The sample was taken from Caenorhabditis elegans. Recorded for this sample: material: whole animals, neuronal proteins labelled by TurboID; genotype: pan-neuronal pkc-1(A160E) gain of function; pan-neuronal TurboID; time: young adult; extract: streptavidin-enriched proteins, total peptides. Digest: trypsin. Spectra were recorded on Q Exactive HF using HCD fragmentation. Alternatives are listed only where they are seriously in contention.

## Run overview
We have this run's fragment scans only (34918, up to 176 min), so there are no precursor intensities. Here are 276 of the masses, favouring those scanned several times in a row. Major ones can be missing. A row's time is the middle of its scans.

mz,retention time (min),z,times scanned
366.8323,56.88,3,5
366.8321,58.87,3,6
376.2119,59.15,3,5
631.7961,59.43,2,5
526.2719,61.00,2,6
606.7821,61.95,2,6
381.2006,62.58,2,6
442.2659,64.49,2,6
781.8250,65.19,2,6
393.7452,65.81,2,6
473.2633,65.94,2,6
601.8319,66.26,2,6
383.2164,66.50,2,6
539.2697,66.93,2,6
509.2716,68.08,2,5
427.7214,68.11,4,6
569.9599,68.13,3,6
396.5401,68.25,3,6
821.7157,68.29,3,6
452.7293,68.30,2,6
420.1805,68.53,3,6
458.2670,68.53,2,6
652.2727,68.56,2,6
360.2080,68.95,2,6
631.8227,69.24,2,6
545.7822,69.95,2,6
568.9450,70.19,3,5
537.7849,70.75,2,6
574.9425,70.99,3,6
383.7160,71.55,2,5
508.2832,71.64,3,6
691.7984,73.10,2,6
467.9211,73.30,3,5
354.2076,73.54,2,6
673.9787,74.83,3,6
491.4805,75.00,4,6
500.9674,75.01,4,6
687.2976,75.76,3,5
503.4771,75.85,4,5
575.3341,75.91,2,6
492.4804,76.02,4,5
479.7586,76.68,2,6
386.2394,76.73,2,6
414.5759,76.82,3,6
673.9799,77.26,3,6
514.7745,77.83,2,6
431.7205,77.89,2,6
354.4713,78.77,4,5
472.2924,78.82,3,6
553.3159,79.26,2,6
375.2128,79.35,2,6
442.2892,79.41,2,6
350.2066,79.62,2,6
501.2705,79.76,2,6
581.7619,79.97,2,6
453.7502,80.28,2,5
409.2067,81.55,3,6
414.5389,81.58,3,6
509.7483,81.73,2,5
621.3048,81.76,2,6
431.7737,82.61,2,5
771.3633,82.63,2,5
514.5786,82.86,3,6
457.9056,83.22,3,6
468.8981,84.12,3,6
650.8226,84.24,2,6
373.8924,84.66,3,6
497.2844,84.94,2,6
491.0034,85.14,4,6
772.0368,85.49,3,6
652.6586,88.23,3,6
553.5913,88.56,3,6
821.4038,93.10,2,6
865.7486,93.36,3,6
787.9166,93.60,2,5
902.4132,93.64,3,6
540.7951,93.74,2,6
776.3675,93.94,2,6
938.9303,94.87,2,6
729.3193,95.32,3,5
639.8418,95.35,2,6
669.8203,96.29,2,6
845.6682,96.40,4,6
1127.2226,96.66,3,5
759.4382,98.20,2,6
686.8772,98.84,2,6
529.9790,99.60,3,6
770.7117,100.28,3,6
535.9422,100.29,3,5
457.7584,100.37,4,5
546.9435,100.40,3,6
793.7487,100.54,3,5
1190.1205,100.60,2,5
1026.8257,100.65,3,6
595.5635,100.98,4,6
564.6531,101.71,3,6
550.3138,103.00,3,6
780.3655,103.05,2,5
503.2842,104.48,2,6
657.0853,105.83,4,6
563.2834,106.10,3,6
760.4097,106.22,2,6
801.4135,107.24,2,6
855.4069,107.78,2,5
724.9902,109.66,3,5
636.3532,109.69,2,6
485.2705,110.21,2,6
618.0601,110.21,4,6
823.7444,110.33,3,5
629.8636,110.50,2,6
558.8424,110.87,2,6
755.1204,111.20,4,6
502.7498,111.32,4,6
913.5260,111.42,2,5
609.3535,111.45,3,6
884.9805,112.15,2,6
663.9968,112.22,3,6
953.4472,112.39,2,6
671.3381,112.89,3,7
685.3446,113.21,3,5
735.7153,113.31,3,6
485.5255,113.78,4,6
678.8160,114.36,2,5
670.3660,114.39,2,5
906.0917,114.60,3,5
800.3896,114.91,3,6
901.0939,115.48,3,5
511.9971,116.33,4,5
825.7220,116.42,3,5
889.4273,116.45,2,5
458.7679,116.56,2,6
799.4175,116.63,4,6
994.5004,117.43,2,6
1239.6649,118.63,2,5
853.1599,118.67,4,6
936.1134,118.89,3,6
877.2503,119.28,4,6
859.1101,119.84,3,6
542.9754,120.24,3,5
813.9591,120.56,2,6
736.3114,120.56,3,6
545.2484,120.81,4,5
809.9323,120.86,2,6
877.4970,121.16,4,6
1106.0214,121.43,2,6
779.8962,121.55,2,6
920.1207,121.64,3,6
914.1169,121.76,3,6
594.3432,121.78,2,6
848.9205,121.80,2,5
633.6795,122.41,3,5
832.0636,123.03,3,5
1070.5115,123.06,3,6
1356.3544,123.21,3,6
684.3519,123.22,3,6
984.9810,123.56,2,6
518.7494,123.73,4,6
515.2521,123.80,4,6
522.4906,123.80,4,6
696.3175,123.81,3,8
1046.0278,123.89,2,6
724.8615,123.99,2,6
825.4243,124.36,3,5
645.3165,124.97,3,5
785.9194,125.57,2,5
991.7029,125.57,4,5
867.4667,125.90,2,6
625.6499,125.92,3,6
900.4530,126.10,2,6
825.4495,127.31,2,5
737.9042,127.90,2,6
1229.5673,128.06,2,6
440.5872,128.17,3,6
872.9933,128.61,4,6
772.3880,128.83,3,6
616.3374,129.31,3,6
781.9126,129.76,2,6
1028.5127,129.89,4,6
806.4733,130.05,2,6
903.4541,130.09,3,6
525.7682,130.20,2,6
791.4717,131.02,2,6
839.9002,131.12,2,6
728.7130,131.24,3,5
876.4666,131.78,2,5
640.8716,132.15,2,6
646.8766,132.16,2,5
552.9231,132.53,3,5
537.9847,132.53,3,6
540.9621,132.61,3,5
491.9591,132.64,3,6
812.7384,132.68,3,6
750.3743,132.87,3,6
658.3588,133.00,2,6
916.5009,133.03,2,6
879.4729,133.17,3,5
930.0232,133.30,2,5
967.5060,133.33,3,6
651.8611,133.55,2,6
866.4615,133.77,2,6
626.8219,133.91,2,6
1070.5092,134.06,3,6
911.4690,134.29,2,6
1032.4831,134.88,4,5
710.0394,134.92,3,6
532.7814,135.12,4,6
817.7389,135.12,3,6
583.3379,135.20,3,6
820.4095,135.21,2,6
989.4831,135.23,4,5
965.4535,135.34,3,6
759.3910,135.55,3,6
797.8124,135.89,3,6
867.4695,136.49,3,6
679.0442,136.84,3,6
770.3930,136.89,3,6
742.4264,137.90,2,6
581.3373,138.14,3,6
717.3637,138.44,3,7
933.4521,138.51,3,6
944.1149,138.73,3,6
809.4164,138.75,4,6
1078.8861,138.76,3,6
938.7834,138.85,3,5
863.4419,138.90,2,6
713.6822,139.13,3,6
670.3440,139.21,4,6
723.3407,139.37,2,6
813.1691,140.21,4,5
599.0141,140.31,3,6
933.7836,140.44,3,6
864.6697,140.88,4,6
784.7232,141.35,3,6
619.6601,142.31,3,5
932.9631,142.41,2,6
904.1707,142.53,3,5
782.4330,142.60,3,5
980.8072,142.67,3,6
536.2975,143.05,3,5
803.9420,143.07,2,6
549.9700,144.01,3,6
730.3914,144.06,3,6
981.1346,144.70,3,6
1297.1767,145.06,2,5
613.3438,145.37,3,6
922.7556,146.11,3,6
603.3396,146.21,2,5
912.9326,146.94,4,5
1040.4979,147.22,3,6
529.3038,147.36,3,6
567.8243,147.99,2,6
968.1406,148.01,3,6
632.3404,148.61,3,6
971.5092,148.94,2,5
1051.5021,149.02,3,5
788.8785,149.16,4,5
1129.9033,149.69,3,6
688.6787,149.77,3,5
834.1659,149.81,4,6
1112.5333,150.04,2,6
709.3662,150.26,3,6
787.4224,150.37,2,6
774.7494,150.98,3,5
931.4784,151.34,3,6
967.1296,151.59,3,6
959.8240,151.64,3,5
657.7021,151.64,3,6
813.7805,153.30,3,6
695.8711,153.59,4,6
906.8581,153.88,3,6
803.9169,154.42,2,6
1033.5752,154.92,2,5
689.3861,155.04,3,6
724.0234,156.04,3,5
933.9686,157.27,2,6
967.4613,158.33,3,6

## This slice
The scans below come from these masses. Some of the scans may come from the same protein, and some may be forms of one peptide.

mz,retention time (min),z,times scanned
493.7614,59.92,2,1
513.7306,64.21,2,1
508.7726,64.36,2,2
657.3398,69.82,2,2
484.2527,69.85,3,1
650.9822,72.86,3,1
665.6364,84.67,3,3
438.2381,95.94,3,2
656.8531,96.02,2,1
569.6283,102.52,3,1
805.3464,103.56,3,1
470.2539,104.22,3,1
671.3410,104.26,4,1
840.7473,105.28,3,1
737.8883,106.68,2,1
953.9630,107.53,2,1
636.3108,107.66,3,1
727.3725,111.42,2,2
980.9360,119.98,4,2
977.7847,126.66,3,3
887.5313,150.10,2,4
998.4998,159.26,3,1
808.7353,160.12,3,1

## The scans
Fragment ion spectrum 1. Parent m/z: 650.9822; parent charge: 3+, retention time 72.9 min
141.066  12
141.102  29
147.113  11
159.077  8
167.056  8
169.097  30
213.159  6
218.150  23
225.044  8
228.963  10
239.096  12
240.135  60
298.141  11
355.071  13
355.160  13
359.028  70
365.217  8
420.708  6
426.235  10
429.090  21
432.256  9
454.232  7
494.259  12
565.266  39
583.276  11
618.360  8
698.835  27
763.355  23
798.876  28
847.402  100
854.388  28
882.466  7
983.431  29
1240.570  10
Explained peaks: 147.11 is y1 +K | 218.15 is y2 +A | 365.22 is y3 +F | 494.26 is y4 +E | 854.39 is y8 | 983.43 is y9 +E | 1240.57 is y11 +EK | 698.84 is y13++ +GV | 763.36 is y14++ +E | 798.88 is y15++ +A | 847.40 is y16++ +P | 565.27 is y16+++ | 159.08 is b2 +GT | 426.24 is b5 +VPA | 141.07 is b2-H2O | 240.14 is b3-H2O | 141.10 is internal-PA-CO | 169.10 is internal-PA | 298.14 is internal-PAE | 355.16 is internal-PAEG | 454.23 is internal-PAEGV | 583.28 is internal-PAEGVE
Call: GTVPAEGVEKEGSTDEFAK
Probability correct: 99%
Alternative assignments: none in contention
Protein: Regulator of chromosome condensation (ran-3, Q18211)

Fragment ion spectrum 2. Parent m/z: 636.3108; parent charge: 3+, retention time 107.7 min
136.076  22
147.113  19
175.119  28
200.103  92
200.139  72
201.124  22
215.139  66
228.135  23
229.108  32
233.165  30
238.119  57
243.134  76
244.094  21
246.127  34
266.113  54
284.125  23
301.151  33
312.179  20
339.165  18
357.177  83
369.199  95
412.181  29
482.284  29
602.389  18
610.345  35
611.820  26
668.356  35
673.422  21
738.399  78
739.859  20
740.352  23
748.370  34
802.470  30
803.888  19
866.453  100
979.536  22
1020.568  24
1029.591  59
Explained peaks: 175.12 is y1 +R | 312.18 is y2 +H | 369.20 is y3 +G | 482.28 is y4 +L | 610.35 is y5 +Q | 738.40 is y6 +Q | 866.45 is y7 +Q | 979.54 is y8 +L | 611.82 is y10++ +EN | 668.36 is y11++ +L | 748.37 is y12++ +C[Carbamidomethyl] | 284.13 is b3 +[Gln->pyro-Glu]-QTA | 412.18 is b4 +Q | 739.86 is y12-NH3++ | 803.89 is y13-NH3++ | 266.11 is b3-H2O | 200.10 is internal-AQ | 200.14 is internal-NL-CO | 215.14 is internal-LE-CO | 228.14 is internal-NL | 243.13 is internal-LE | 244.09 is internal-EN | 301.15 is internal-TAQ | 339.17 is internal-LEN-H2O | 357.18 is internal-LEN
Call: [Gln->pyro-Glu]-QTAQC[Carbamidomethyl]LENLQQQLGHR
Probability correct: 99%
Alternative assignments: none in contention
Protein: Endophilin-A homolog (unc-57, B1V8A0)

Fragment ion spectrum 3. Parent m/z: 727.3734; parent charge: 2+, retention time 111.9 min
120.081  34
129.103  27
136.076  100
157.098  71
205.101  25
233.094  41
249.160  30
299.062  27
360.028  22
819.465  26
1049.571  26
Explained peaks: 819.47 is y7 | 1049.57 is y9 +TE | 233.09 is b2 +TM | 129.10 is y1-H2O | 205.10 is a2 | 120.08 is F immonium
Call: TMTATELFQNAVK
Probability correct: 90%
Alternative assignments: none in contention
Protein: RanBD1 domain-containing protein (ran-5, Q21961)

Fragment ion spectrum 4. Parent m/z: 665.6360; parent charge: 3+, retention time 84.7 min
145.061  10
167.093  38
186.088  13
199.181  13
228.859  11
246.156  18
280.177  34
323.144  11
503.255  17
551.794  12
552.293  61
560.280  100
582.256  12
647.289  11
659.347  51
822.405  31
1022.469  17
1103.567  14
Explained peaks: nothing assigned
Call: no reliable match

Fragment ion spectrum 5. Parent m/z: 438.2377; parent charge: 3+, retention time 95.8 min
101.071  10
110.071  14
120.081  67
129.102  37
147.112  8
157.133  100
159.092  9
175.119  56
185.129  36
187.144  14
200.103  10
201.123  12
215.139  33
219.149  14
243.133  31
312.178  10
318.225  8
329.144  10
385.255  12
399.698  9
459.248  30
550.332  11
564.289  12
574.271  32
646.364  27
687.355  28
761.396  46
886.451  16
Explained peaks: 175.12 is y1 +R | 312.18 is y2 +H | 459.25 is y3 +F | 574.27 is y4 +D | 687.36 is y5 +L | 886.45 is y7 +AQ | 185.13 is b2 +AL | 399.70 is y6-NH3++ | 157.13 is a2 | 200.10 is internal-AQ | 215.14 is internal-IE-CO | 243.13 is internal-IE | 329.14 is internal-EAQ | 101.07 is Q immonium | 110.07 is H immonium | 120.08 is F immonium
Call: ALIEAQLDFHR
Probability correct: 99%
Alternative assignments: none in contention
Protein: Endophilin-A homolog (unc-57, B1V8A0)

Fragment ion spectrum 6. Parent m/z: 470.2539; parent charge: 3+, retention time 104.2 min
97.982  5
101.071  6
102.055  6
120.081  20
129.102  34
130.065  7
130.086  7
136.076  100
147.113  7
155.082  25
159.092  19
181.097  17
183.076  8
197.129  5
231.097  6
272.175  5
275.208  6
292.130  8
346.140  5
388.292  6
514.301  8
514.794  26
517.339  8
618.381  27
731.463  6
Explained peaks: 147.11 is y1 +K | 275.21 is y2 +K | 388.29 is y3 +L | 517.34 is y4 +E | 618.38 is y5 +T | 731.46 is y6 +L | 129.10 is y1-H2O | 130.09 is y1-NH3 | 514.30 is y8-H2O++ | 514.79 is y8-NH3++ | 183.08 is b2-H2O | 346.14 is b3-H2O | 102.06 is a1 | 231.10 is internal-TE | 292.13 is internal-YQ | 101.07 is Q immonium | 136.08 is Y immonium | 159.09 is W immonium
Call: EAYQWLTELKK
Probability correct: 99%
Alternative assignments: none in contention
Protein: Delta(5) fatty acid desaturase fat-4 (fat-4, G5EG11)

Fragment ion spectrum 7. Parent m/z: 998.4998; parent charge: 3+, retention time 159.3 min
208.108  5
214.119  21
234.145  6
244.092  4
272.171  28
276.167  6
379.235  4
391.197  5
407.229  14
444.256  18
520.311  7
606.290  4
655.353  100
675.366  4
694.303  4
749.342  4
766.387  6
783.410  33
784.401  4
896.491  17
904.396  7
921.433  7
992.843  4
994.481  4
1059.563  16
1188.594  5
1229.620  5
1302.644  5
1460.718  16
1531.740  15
Explained peaks: 276.17 is y2 +TR | 444.26 is y4 +PA | 655.35 is y6 +PN | 783.41 is y7 +Q | 896.49 is y8 +L | 1059.56 is y9 +Y | 1188.59 is y10 +E | 1302.64 is y11 +N | 1460.72 is y13 +GT | 1531.74 is y14 +A | 766.39 is y14++ | 214.12 is b2 +NV | 694.30 is b6 | 921.43 is b8 +NL | 904.40 is b8-NH3 | 244.09 is internal-NE | 391.20 is internal-YNL
Call: NVDTTYNLITDLVAGTNEYLQPNPATR
Probability correct: 99%
Alternative assignments: none in contention
Protein: Endophilin-A homolog (unc-57, B1V8A0)

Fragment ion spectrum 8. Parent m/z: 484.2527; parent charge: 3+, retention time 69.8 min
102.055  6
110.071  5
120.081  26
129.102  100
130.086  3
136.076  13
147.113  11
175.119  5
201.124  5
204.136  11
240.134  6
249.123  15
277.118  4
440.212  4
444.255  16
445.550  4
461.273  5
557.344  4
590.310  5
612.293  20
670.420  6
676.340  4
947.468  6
Explained peaks: 147.11 is y1 +K | 204.14 is y2 +G | 461.27 is y4 +KE | 590.31 is y5 +E | 947.47 is y8 +EDI | 612.29 is y10++ +FE | 676.34 is y11++ +K | 129.10 is y1-H2O | 130.09 is y1-NH3 | 102.06 is E immonium | 120.08 is F immonium
Call: VKFEEDIEKEGK
Probability correct: 99%
Alternative assignments: none in contention
Protein: Regulator of chromosome condensation (ran-3, Q18211)

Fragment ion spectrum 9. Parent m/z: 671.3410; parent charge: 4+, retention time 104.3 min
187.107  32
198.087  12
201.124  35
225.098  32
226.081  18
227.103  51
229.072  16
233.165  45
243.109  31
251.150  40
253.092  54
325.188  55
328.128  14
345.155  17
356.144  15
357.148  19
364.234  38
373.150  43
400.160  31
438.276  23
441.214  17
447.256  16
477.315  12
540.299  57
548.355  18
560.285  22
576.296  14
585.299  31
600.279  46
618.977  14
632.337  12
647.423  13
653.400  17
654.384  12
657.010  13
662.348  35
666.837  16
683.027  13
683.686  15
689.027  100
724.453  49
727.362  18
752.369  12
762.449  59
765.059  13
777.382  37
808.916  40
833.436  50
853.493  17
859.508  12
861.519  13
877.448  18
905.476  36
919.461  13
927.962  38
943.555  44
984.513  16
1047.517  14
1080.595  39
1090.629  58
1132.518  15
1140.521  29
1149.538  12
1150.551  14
Explained peaks: 662.35 is y5 | 777.38 is y6 +D | 905.48 is y7 +K | 752.37 is y12++ | 808.92 is y13++ +L | 877.45 is y14++ +H | 585.30 is y14+++ | 927.96 is y15++ +T | 618.98 is y15+++ | 984.51 is y16++ +L | 689.03 is y17+++ +P | 727.36 is y18+++ +D | 765.06 is y19+++ +L | 243.11 is b2 +QN | 919.46 is y15-NH3++ | 225.10 is b2-H2O | 226.08 is b2-NH3 | 373.15 is b3-NH3 | 600.28 is b5-H2O | 666.84 is parent-H2O++++
Call: QNFLDPLTHLQNNELKDVNHHR
Probability correct: 99%
Alternative assignments: none in contention
Protein: Endophilin-A homolog (unc-57, B1V8A0)

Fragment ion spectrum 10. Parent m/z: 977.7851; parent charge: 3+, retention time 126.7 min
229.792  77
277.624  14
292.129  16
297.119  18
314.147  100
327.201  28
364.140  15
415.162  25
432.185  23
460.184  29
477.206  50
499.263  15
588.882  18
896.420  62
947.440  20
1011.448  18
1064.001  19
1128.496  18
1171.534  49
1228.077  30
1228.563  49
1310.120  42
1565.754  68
Explained peaks: 896.42 is y7 | 1011.45 is y8 +D | 1565.75 is y13 | 1171.53 is y21++ | 1228.08 is y22++ +L | 314.15 is b3 +ANQ | 477.21 is b4 +Y | 297.12 is b3-NH3 | 460.18 is b4-NH3 | 292.13 is internal-QY | 327.20 is internal-PTK
Call: ANQYLSETMGAAEPTKLDDVFNEMEK
Probability correct: 90%
Alternative assignments: none in contention
Protein: Endophilin-A homolog (unc-57, B1V8A0)

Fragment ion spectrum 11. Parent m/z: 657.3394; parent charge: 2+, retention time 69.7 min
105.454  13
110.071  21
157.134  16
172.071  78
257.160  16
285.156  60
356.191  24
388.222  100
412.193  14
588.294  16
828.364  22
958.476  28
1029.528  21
Explained peaks: 388.22 is y4 | 588.29 is y6 +AE | 958.48 is y9 +IQE | 1029.53 is y10 +A | 172.07 is b2 +GN | 285.16 is b3 +I | 356.19 is b4 +A | 828.36 is y8-NH3 | 257.16 is a3
Call: GNIAIQEAEPSGK
Probability correct: 90%
Alternative assignments: none in contention
Protein: Intermediate filament protein ifa-4 (ifa-4, P90900)

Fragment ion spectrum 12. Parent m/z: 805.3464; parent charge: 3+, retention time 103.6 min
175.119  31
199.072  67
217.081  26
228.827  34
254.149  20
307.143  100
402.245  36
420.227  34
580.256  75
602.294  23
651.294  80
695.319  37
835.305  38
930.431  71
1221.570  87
Explained peaks: 307.14 is y2 +C[Carbamidomethyl]K | 420.23 is y3 +I | 580.26 is y4 +C[Carbamidomethyl] | 651.29 is y5 +A | 1221.57 is y11 | 835.31 is b8
Call: EGIC[Carbamidomethyl]GSC[Carbamidomethyl]AMNIGGQNTLAC[Carbamidomethyl]IC[Carbamidomethyl]K
Probability correct: 90%
Alternative assignments: none in contention
Protein: Succinate dehydrogenase [ubiquinone] iron-sulfur subunit, mitochondrial (sdhb-1, Q09545)

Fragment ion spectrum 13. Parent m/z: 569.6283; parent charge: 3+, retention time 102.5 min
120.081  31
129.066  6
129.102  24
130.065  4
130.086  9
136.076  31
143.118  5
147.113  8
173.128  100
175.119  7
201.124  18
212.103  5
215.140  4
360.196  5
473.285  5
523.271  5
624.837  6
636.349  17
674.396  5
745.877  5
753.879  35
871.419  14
Explained peaks: 175.12 is y1 +R | 360.20 is y3 +AN | 473.29 is y4 +I | 636.35 is y5 +Y | 624.84 is y10++ | 753.88 is y12++ +EE | 201.12 is b2 +SI | 173.13 is a2 | 136.08 is Y immonium
Call: SIEELRVEDYIANR
Probability correct: 90%
Alternative assignments: none in contention
Protein: Nuclear pore complex protein Nup98-Nup96 (npp-10, G5EEH9)

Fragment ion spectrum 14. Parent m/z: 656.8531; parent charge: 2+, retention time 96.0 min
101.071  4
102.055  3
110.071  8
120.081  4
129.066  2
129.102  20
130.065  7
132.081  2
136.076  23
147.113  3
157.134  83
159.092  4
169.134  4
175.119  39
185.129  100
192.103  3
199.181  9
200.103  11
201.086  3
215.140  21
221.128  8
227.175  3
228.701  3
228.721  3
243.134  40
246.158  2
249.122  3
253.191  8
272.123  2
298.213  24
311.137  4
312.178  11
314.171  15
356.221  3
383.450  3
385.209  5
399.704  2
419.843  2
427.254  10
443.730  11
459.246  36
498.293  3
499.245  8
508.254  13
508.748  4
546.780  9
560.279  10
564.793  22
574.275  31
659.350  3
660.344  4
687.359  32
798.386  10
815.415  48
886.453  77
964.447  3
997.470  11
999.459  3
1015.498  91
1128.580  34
Same neutral mass as scan 5, at another charge and at about the same time. The peaks in common include that scan's b2, y1, y2, y3, y4, y5 and y7.
Explained peaks: 175.12 is y1 +R | 312.18 is y2 +H | 459.25 is y3 +F | 574.28 is y4 +D | 687.36 is y5 +L | 815.42 is y6 +Q | 886.45 is y7 +A | 443.73 is y7++ | 1015.50 is y8 +E | 508.25 is y8++ | 1128.58 is y9 +I | 564.79 is y9++ | 185.13 is b2 +AL | 298.21 is b3 +I | 427.25 is b4 +E | 498.29 is b5 +A | 798.39 is y6-NH3 | 499.25 is y8-H2O++ | 157.13 is a2 | 199.18 is internal-LI-CO | 200.10 is internal-AQ | 201.09 is internal-EA | 215.14 is internal-IE-CO | 227.18 is internal-LI | 243.13 is internal-IE | 314.17 is internal-IEA | 356.22 is internal-LIE | 101.07 is Q immonium | 102.06 is E immonium | 110.07 is H immonium | 120.08 is F immonium
Call: ALIEAQLDFHR
Probability correct: 99%
Alternative assignments: none in contention
Protein: Endophilin-A homolog (unc-57, B1V8A0)

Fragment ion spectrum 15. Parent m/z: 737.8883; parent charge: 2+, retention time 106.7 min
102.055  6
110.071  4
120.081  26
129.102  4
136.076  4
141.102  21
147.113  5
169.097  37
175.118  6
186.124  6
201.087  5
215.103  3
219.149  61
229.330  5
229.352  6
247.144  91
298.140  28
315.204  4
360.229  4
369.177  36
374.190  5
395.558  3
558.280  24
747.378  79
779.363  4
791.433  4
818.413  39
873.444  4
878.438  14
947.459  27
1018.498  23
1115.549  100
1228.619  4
Explained peaks: 175.12 is y1 +R | 747.38 is y7 | 374.19 is y7++ | 818.41 is y8 +A | 947.46 is y9 +E | 1018.50 is y10 +A | 1115.55 is y11 +P | 558.28 is y11++ | 1228.62 is y12 +L | 247.14 is b2 +VF | 360.23 is b3 +L | 219.15 is a2 | 141.10 is internal-PA-CO | 169.10 is internal-PA | 201.09 is internal-AE | 298.14 is internal-PAE | 369.18 is internal-PAEA | 102.06 is E immonium | 120.08 is F immonium
Call: VFLPAEAPAFGAER
Probability correct: 99%
Alternative assignments: none in contention
Protein: Regulator of chromosome condensation (ran-3, Q18211)

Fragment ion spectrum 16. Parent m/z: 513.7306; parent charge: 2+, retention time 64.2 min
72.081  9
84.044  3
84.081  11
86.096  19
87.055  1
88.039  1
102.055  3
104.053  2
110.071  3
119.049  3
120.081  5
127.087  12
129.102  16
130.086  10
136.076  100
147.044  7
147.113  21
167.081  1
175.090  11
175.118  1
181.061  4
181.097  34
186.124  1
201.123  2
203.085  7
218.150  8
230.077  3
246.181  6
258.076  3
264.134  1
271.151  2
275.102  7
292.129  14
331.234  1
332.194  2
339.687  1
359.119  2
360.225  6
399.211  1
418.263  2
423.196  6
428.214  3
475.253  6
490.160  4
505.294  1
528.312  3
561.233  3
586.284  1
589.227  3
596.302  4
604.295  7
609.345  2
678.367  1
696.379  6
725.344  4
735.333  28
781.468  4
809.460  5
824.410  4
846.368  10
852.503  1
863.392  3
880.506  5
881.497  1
Explained peaks: 147.11 is y1 +K | 246.18 is y2 +V | 360.23 is y3 +N | 475.25 is y4 +D | 604.30 is y5 +E | 735.33 is y6 +M | 863.39 is y7 +Q | 292.13 is b2 +YQ | 129.10 is y1-H2O | 130.09 is y1-NH3 | 586.28 is y5-H2O | 846.37 is y7-NH3 | 423.20 is y7-H2O++ | 275.10 is b2-NH3 | 264.13 is a2 | 230.08 is internal-DN | 359.12 is internal-EDN | 490.16 is internal-MEDN | 72.08 is V immonium | 84.04 is E-H2O immonium | 84.08 is K-NH3 immonium | 87.06 is N immonium | 88.04 is D immonium | 102.06 is E immonium | 104.05 is M immonium | 136.08 is Y immonium
Call: YQMEDNVK
Probability correct: 99%
Alternative assignments: none in contention
Protein: Endophilin-A homolog (unc-57, B1V8A0)
Likely also present: NRQPLSLAK (2+), giving 218.15 is y2 | 271.15 is b2 | 331.23 is y3 | 399.21 is b3 | 418.26 is y4 | 609.35 is b5 | 696.38 is b6 | 809.46 is b7

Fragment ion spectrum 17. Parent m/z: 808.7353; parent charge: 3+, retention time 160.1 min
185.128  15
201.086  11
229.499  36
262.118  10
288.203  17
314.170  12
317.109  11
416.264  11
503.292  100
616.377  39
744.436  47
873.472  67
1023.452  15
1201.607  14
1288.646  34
Explained peaks: 288.20 is y2 +LR | 416.26 is y3 +Q | 503.29 is y4 +S | 616.38 is y5 +I | 744.44 is y6 +Q | 873.47 is y7 +E | 1201.61 is y10 +NDV | 1288.65 is y11 +S | 185.13 is b2 +LA | 314.17 is b3 +E | 1023.45 is b9 | 201.09 is internal-AE | 262.12 is internal-FN | 317.11 is internal-SND
Call: LAEMSMFNVLSNDVEQISQLR
Probability correct: 99%
Alternative assignments: none in contention
Protein: Endophilin-A homolog (unc-57, B1V8A0)

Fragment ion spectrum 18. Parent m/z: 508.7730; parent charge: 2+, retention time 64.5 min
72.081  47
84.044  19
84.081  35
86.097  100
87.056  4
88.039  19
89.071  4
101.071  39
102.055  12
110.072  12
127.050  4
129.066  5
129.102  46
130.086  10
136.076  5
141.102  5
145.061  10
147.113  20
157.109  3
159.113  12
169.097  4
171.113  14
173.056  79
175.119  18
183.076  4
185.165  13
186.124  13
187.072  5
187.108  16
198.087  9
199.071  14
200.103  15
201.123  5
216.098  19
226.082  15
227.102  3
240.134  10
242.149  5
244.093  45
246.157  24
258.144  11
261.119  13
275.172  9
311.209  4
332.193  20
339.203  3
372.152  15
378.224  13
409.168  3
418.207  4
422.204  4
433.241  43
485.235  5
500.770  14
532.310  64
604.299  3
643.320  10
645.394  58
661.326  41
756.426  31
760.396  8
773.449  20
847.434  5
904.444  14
Explained peaks: 147.11 is y1 +K | 275.17 is y3 +GA | 332.19 is y4 +G | 433.24 is y5 +T | 532.31 is y6 +V | 645.39 is y7 +L | 773.45 is y8 +Q | 173.06 is b2 +DG | 244.09 is b3 +A | 372.15 is b4 +Q | 485.24 is b5 +L | 129.10 is y1-H2O | 130.09 is y1-NH3 | 201.12 is y2-NH3 | 258.14 is y3-NH3 | 756.43 is y8-NH3 | 378.22 is y8-H2O++ | 226.08 is b3-H2O | 88.04 is a1 | 145.06 is a2 | 216.10 is a3 | 129.07 is internal-GA | 200.10 is internal-AQ | 242.15 is internal-QL | 72.08 is V immonium | 84.04 is Q-NH3 immonium | 84.08 is K-NH3 immonium | 86.10 is L/I immonium | 101.07 is Q immonium
Call: DGAQLVTGGAK
Probability correct: 99%
Alternative assignments: none in contention
Protein: Aldehyde dehydrogenase domain-containing protein (alh-1, Q20780)

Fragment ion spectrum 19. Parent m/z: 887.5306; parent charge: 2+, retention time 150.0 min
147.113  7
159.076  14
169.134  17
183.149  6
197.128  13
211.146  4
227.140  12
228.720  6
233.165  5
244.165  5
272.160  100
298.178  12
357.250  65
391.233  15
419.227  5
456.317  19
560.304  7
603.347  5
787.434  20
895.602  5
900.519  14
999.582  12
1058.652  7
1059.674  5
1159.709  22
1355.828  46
Explained peaks: 147.11 is y1 +K | 357.25 is y3 +PL | 456.32 is y4 +V | 895.60 is y8 | 1058.65 is y9 +Y | 1159.71 is y10 +T | 1355.83 is y12 +PV | 159.08 is b2 +TG | 272.16 is b3 +L | 419.23 is b4 +F | 244.17 is a3 | 391.23 is a4 | 169.13 is internal-PV-CO | 183.15 is internal-PL-CO | 197.13 is internal-PV | 211.15 is internal-PL | 298.18 is internal-PVT | 560.30 is internal-PVTYV
Call: TGLFPVTYVQVLVPLK
Probability correct: 99%
Alternative assignments: none in contention
Protein: Endophilin-A homolog (unc-57, B1V8A0)

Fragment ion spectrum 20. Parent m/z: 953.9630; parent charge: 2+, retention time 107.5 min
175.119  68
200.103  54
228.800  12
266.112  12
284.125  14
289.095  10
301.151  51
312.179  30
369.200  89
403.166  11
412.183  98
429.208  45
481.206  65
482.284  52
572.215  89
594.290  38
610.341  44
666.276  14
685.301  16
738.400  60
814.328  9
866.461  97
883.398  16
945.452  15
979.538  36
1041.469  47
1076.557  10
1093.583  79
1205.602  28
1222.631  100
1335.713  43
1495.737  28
Same neutral mass as scan 2, at another charge and at about the same time. The peaks in common include scan 2's y1, y2, y3, y4, y5, y6, y7 and y8.
Explained peaks: 175.12 is y1 +R | 312.18 is y2 +H | 369.20 is y3 +G | 482.28 is y4 +L | 610.34 is y5 +Q | 738.40 is y6 +Q | 866.46 is y7 +Q | 979.54 is y8 +L | 1093.58 is y9 +N | 1222.63 is y10 +E | 1335.71 is y11 +L | 1495.74 is y12 +C[Carbamidomethyl] | 284.13 is b3 +[Gln->pyro-Glu]-QTA | 412.18 is b4 +Q | 572.22 is b5 +C[Carbamidomethyl] | 685.30 is b6 +L | 1041.47 is b9 +ENL | 1076.56 is y9-NH3 | 1205.60 is y10-NH3 | 266.11 is b3-H2O | 945.45 is parent-NH3++ | 200.10 is internal-AQ | 289.10 is internal-QC[Carbamidomethyl] | 301.15 is internal-TAQ | 403.17 is internal-C[Carbamidomethyl]LE
Call: [Gln->pyro-Glu]-QTAQC[Carbamidomethyl]LENLQQQLGHR
Probability correct: 99%
Alternative assignments: none in contention
Protein: Endophilin-A homolog (unc-57, B1V8A0)

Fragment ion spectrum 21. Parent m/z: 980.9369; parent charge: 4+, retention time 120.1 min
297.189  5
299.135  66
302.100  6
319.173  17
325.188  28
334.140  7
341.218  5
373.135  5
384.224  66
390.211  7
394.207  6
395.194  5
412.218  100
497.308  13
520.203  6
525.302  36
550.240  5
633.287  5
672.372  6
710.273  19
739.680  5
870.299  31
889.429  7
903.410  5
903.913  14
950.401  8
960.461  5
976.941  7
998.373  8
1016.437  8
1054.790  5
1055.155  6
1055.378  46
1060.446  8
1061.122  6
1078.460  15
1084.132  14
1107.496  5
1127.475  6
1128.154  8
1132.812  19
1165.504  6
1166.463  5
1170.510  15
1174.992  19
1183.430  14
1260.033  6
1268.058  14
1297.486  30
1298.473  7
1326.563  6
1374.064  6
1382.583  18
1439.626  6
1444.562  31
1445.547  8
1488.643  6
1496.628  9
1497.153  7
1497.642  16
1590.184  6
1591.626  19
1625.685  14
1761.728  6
Explained peaks: 319.17 is y3 +GSR | 390.21 is y4 +A | 550.24 is y5 +C[Carbamidomethyl] | 710.27 is y6 +C[Carbamidomethyl] | 870.30 is y7 +C[Carbamidomethyl] | 998.37 is y8 +Q | 1055.38 is y9 +G | 1183.43 is y10 +Q | 1297.49 is y11 +N | 1444.56 is y12 +F | 1591.63 is y13 +F | 1761.73 is y15 +GL | 1174.99 is y20++ | 1268.06 is y22++ +SV | 1382.58 is y24++ +ND | 1496.63 is y26++ +DL | 1132.81 is y30+++ | 1170.51 is y31+++ +I | 299.14 is b3 +SPN | 412.22 is b4 +I | 525.30 is b5 +I | 672.37 is b6 +F | 739.68 is b21+++ | 1166.46 is y20-NH3++ | 1374.06 is y24-NH3++ | 394.21 is b4-H2O | 395.19 is b4-NH3 | 384.22 is a4 | 497.31 is a5 | 302.10 is internal-DAD | 325.19 is internal-PNI | 334.14 is internal-FAD | 341.22 is internal-NII | 373.14 is internal-ADAD
Call: SPNIIFADADLNDSVHQANHGLFFNQGQC[Carbamidomethyl]C[Carbamidomethyl]C[Carbamidomethyl]AGSR
Probability correct: 99%
Alternative assignments: none in contention
Protein: Aldehyde dehydrogenase domain-containing protein (alh-1, Q20780)

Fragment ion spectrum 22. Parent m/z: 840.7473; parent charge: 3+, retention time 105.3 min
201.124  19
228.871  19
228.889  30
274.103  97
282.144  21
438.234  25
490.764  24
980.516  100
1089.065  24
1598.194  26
Explained peaks: 438.23 is y4 | 980.52 is y9 | 490.76 is y9++ | 274.10 is b3 +SAD
Call: SADAPVANEKEVEEAPQAFVFGSK
Probability correct: 60%
Alternative assignments: none in contention
Protein: RanBD1 domain-containing protein (ran-5, Q21961), if the peptide is right

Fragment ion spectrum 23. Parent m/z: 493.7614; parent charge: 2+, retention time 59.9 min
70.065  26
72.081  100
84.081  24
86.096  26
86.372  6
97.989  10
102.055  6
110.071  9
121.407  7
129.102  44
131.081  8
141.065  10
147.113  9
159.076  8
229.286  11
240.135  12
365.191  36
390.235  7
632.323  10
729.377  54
Relative to scan 1, the neutral mass is about 964.42 Da lighter. Shared peaks include that scan's b2 and y1. Shifted by that mass, divided by the ion's charge: that scan's y16++ to 365.19 (y7++ here).
Explained peaks: 147.11 is y1 +K | 632.32 is y6 | 729.38 is y7 +P | 365.19 is y7++ | 159.08 is b2 +GT | 129.10 is y1-H2O | 141.07 is b2-H2O | 240.14 is b3-H2O | 131.08 is a2 | 70.07 is P immonium | 72.08 is V immonium | 84.08 is K-NH3 immonium | 102.06 is E immonium
Call: GTVPAEGVEK
Probability correct: 90%
Alternative assignments: none in contention
Protein: Regulator of chromosome condensation (ran-3, Q18211)

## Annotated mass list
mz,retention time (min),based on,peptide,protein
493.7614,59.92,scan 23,GTVPAEGVEK,ran-3
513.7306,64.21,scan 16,YQMEDNVK,unc-57
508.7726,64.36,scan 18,DGAQLVTGGAK,alh-1
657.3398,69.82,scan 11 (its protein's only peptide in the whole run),GNIAIQEAEPSGK,ifa-4 (rests on one peptide)
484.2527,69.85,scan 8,VKFEEDIEKEGK,ran-3
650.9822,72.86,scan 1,GTVPAEGVEKEGSTDEFAK,ran-3
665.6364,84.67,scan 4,unassigned,-
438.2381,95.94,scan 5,ALIEAQLDFHR,unc-57
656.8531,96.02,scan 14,ALIEAQLDFHR,unc-57
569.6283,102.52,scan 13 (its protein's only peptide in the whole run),SIEELRVEDYIANR,npp-10 (rests on one peptide)
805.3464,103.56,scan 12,EGIC[Carbamidomethyl]GSC[Carbamidomethyl]AMNIGGQNTLAC[Carbamidomethyl]IC[Carbamidomethyl]K,sdhb-1
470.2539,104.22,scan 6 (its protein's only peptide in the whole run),EAYQWLTELKK,fat-4 (rests on one peptide)
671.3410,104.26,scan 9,QNFLDPLTHLQNNELKDVNHHR,unc-57
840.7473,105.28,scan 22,SADAPVANEKEVEEAPQAFVFGSK (uncertain),"ran-5, if the peptide is right"
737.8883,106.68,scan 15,VFLPAEAPAFGAER,ran-3
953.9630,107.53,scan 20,[Gln->pyro-Glu]-QTAQC[Carbamidomethyl]LENLQQQLGHR,unc-57
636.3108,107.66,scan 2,[Gln->pyro-Glu]-QTAQC[Carbamidomethyl]LENLQQQLGHR,unc-57
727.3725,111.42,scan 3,TMTATELFQNAVK,ran-5
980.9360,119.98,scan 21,SPNIIFADADLNDSVHQANHGLFFNQGQC[Carbamidomethyl]C[Carbamidomethyl]C[Carbamidomethyl]AGSR,alh-1
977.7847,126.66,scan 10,ANQYLSETMGAAEPTKLDDVFNEMEK,unc-57
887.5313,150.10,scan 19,TGLFPVTYVQVLVPLK,unc-57
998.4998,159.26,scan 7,NVDTTYNLITDLVAGTNEYLQPNPATR,unc-57
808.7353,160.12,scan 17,LAEMSMFNVLSNDVEQISQLR,unc-57

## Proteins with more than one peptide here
- Scans 1, 8, 15 and 23: 4 peptides of Regulator of chromosome condensation (ran-3, Q18211). These scans cover residues 215-245 and 422-435 of its 569 residues.
- Scans 2, 5, 7, 9, 10, 14, 16, 17, 19 and 20: 8 peptides of Endophilin-A homolog (unc-57, B1V8A0). These scans cover residues 13-65, 129-158, 194-241 and 366-381 of its 381 residues.
- Scans 18 and 21: 2 peptides of Aldehyde dehydrogenase domain-containing protein (alh-1, Q20780). These scans cover residues 283-317 and 373-383 of its 510 residues.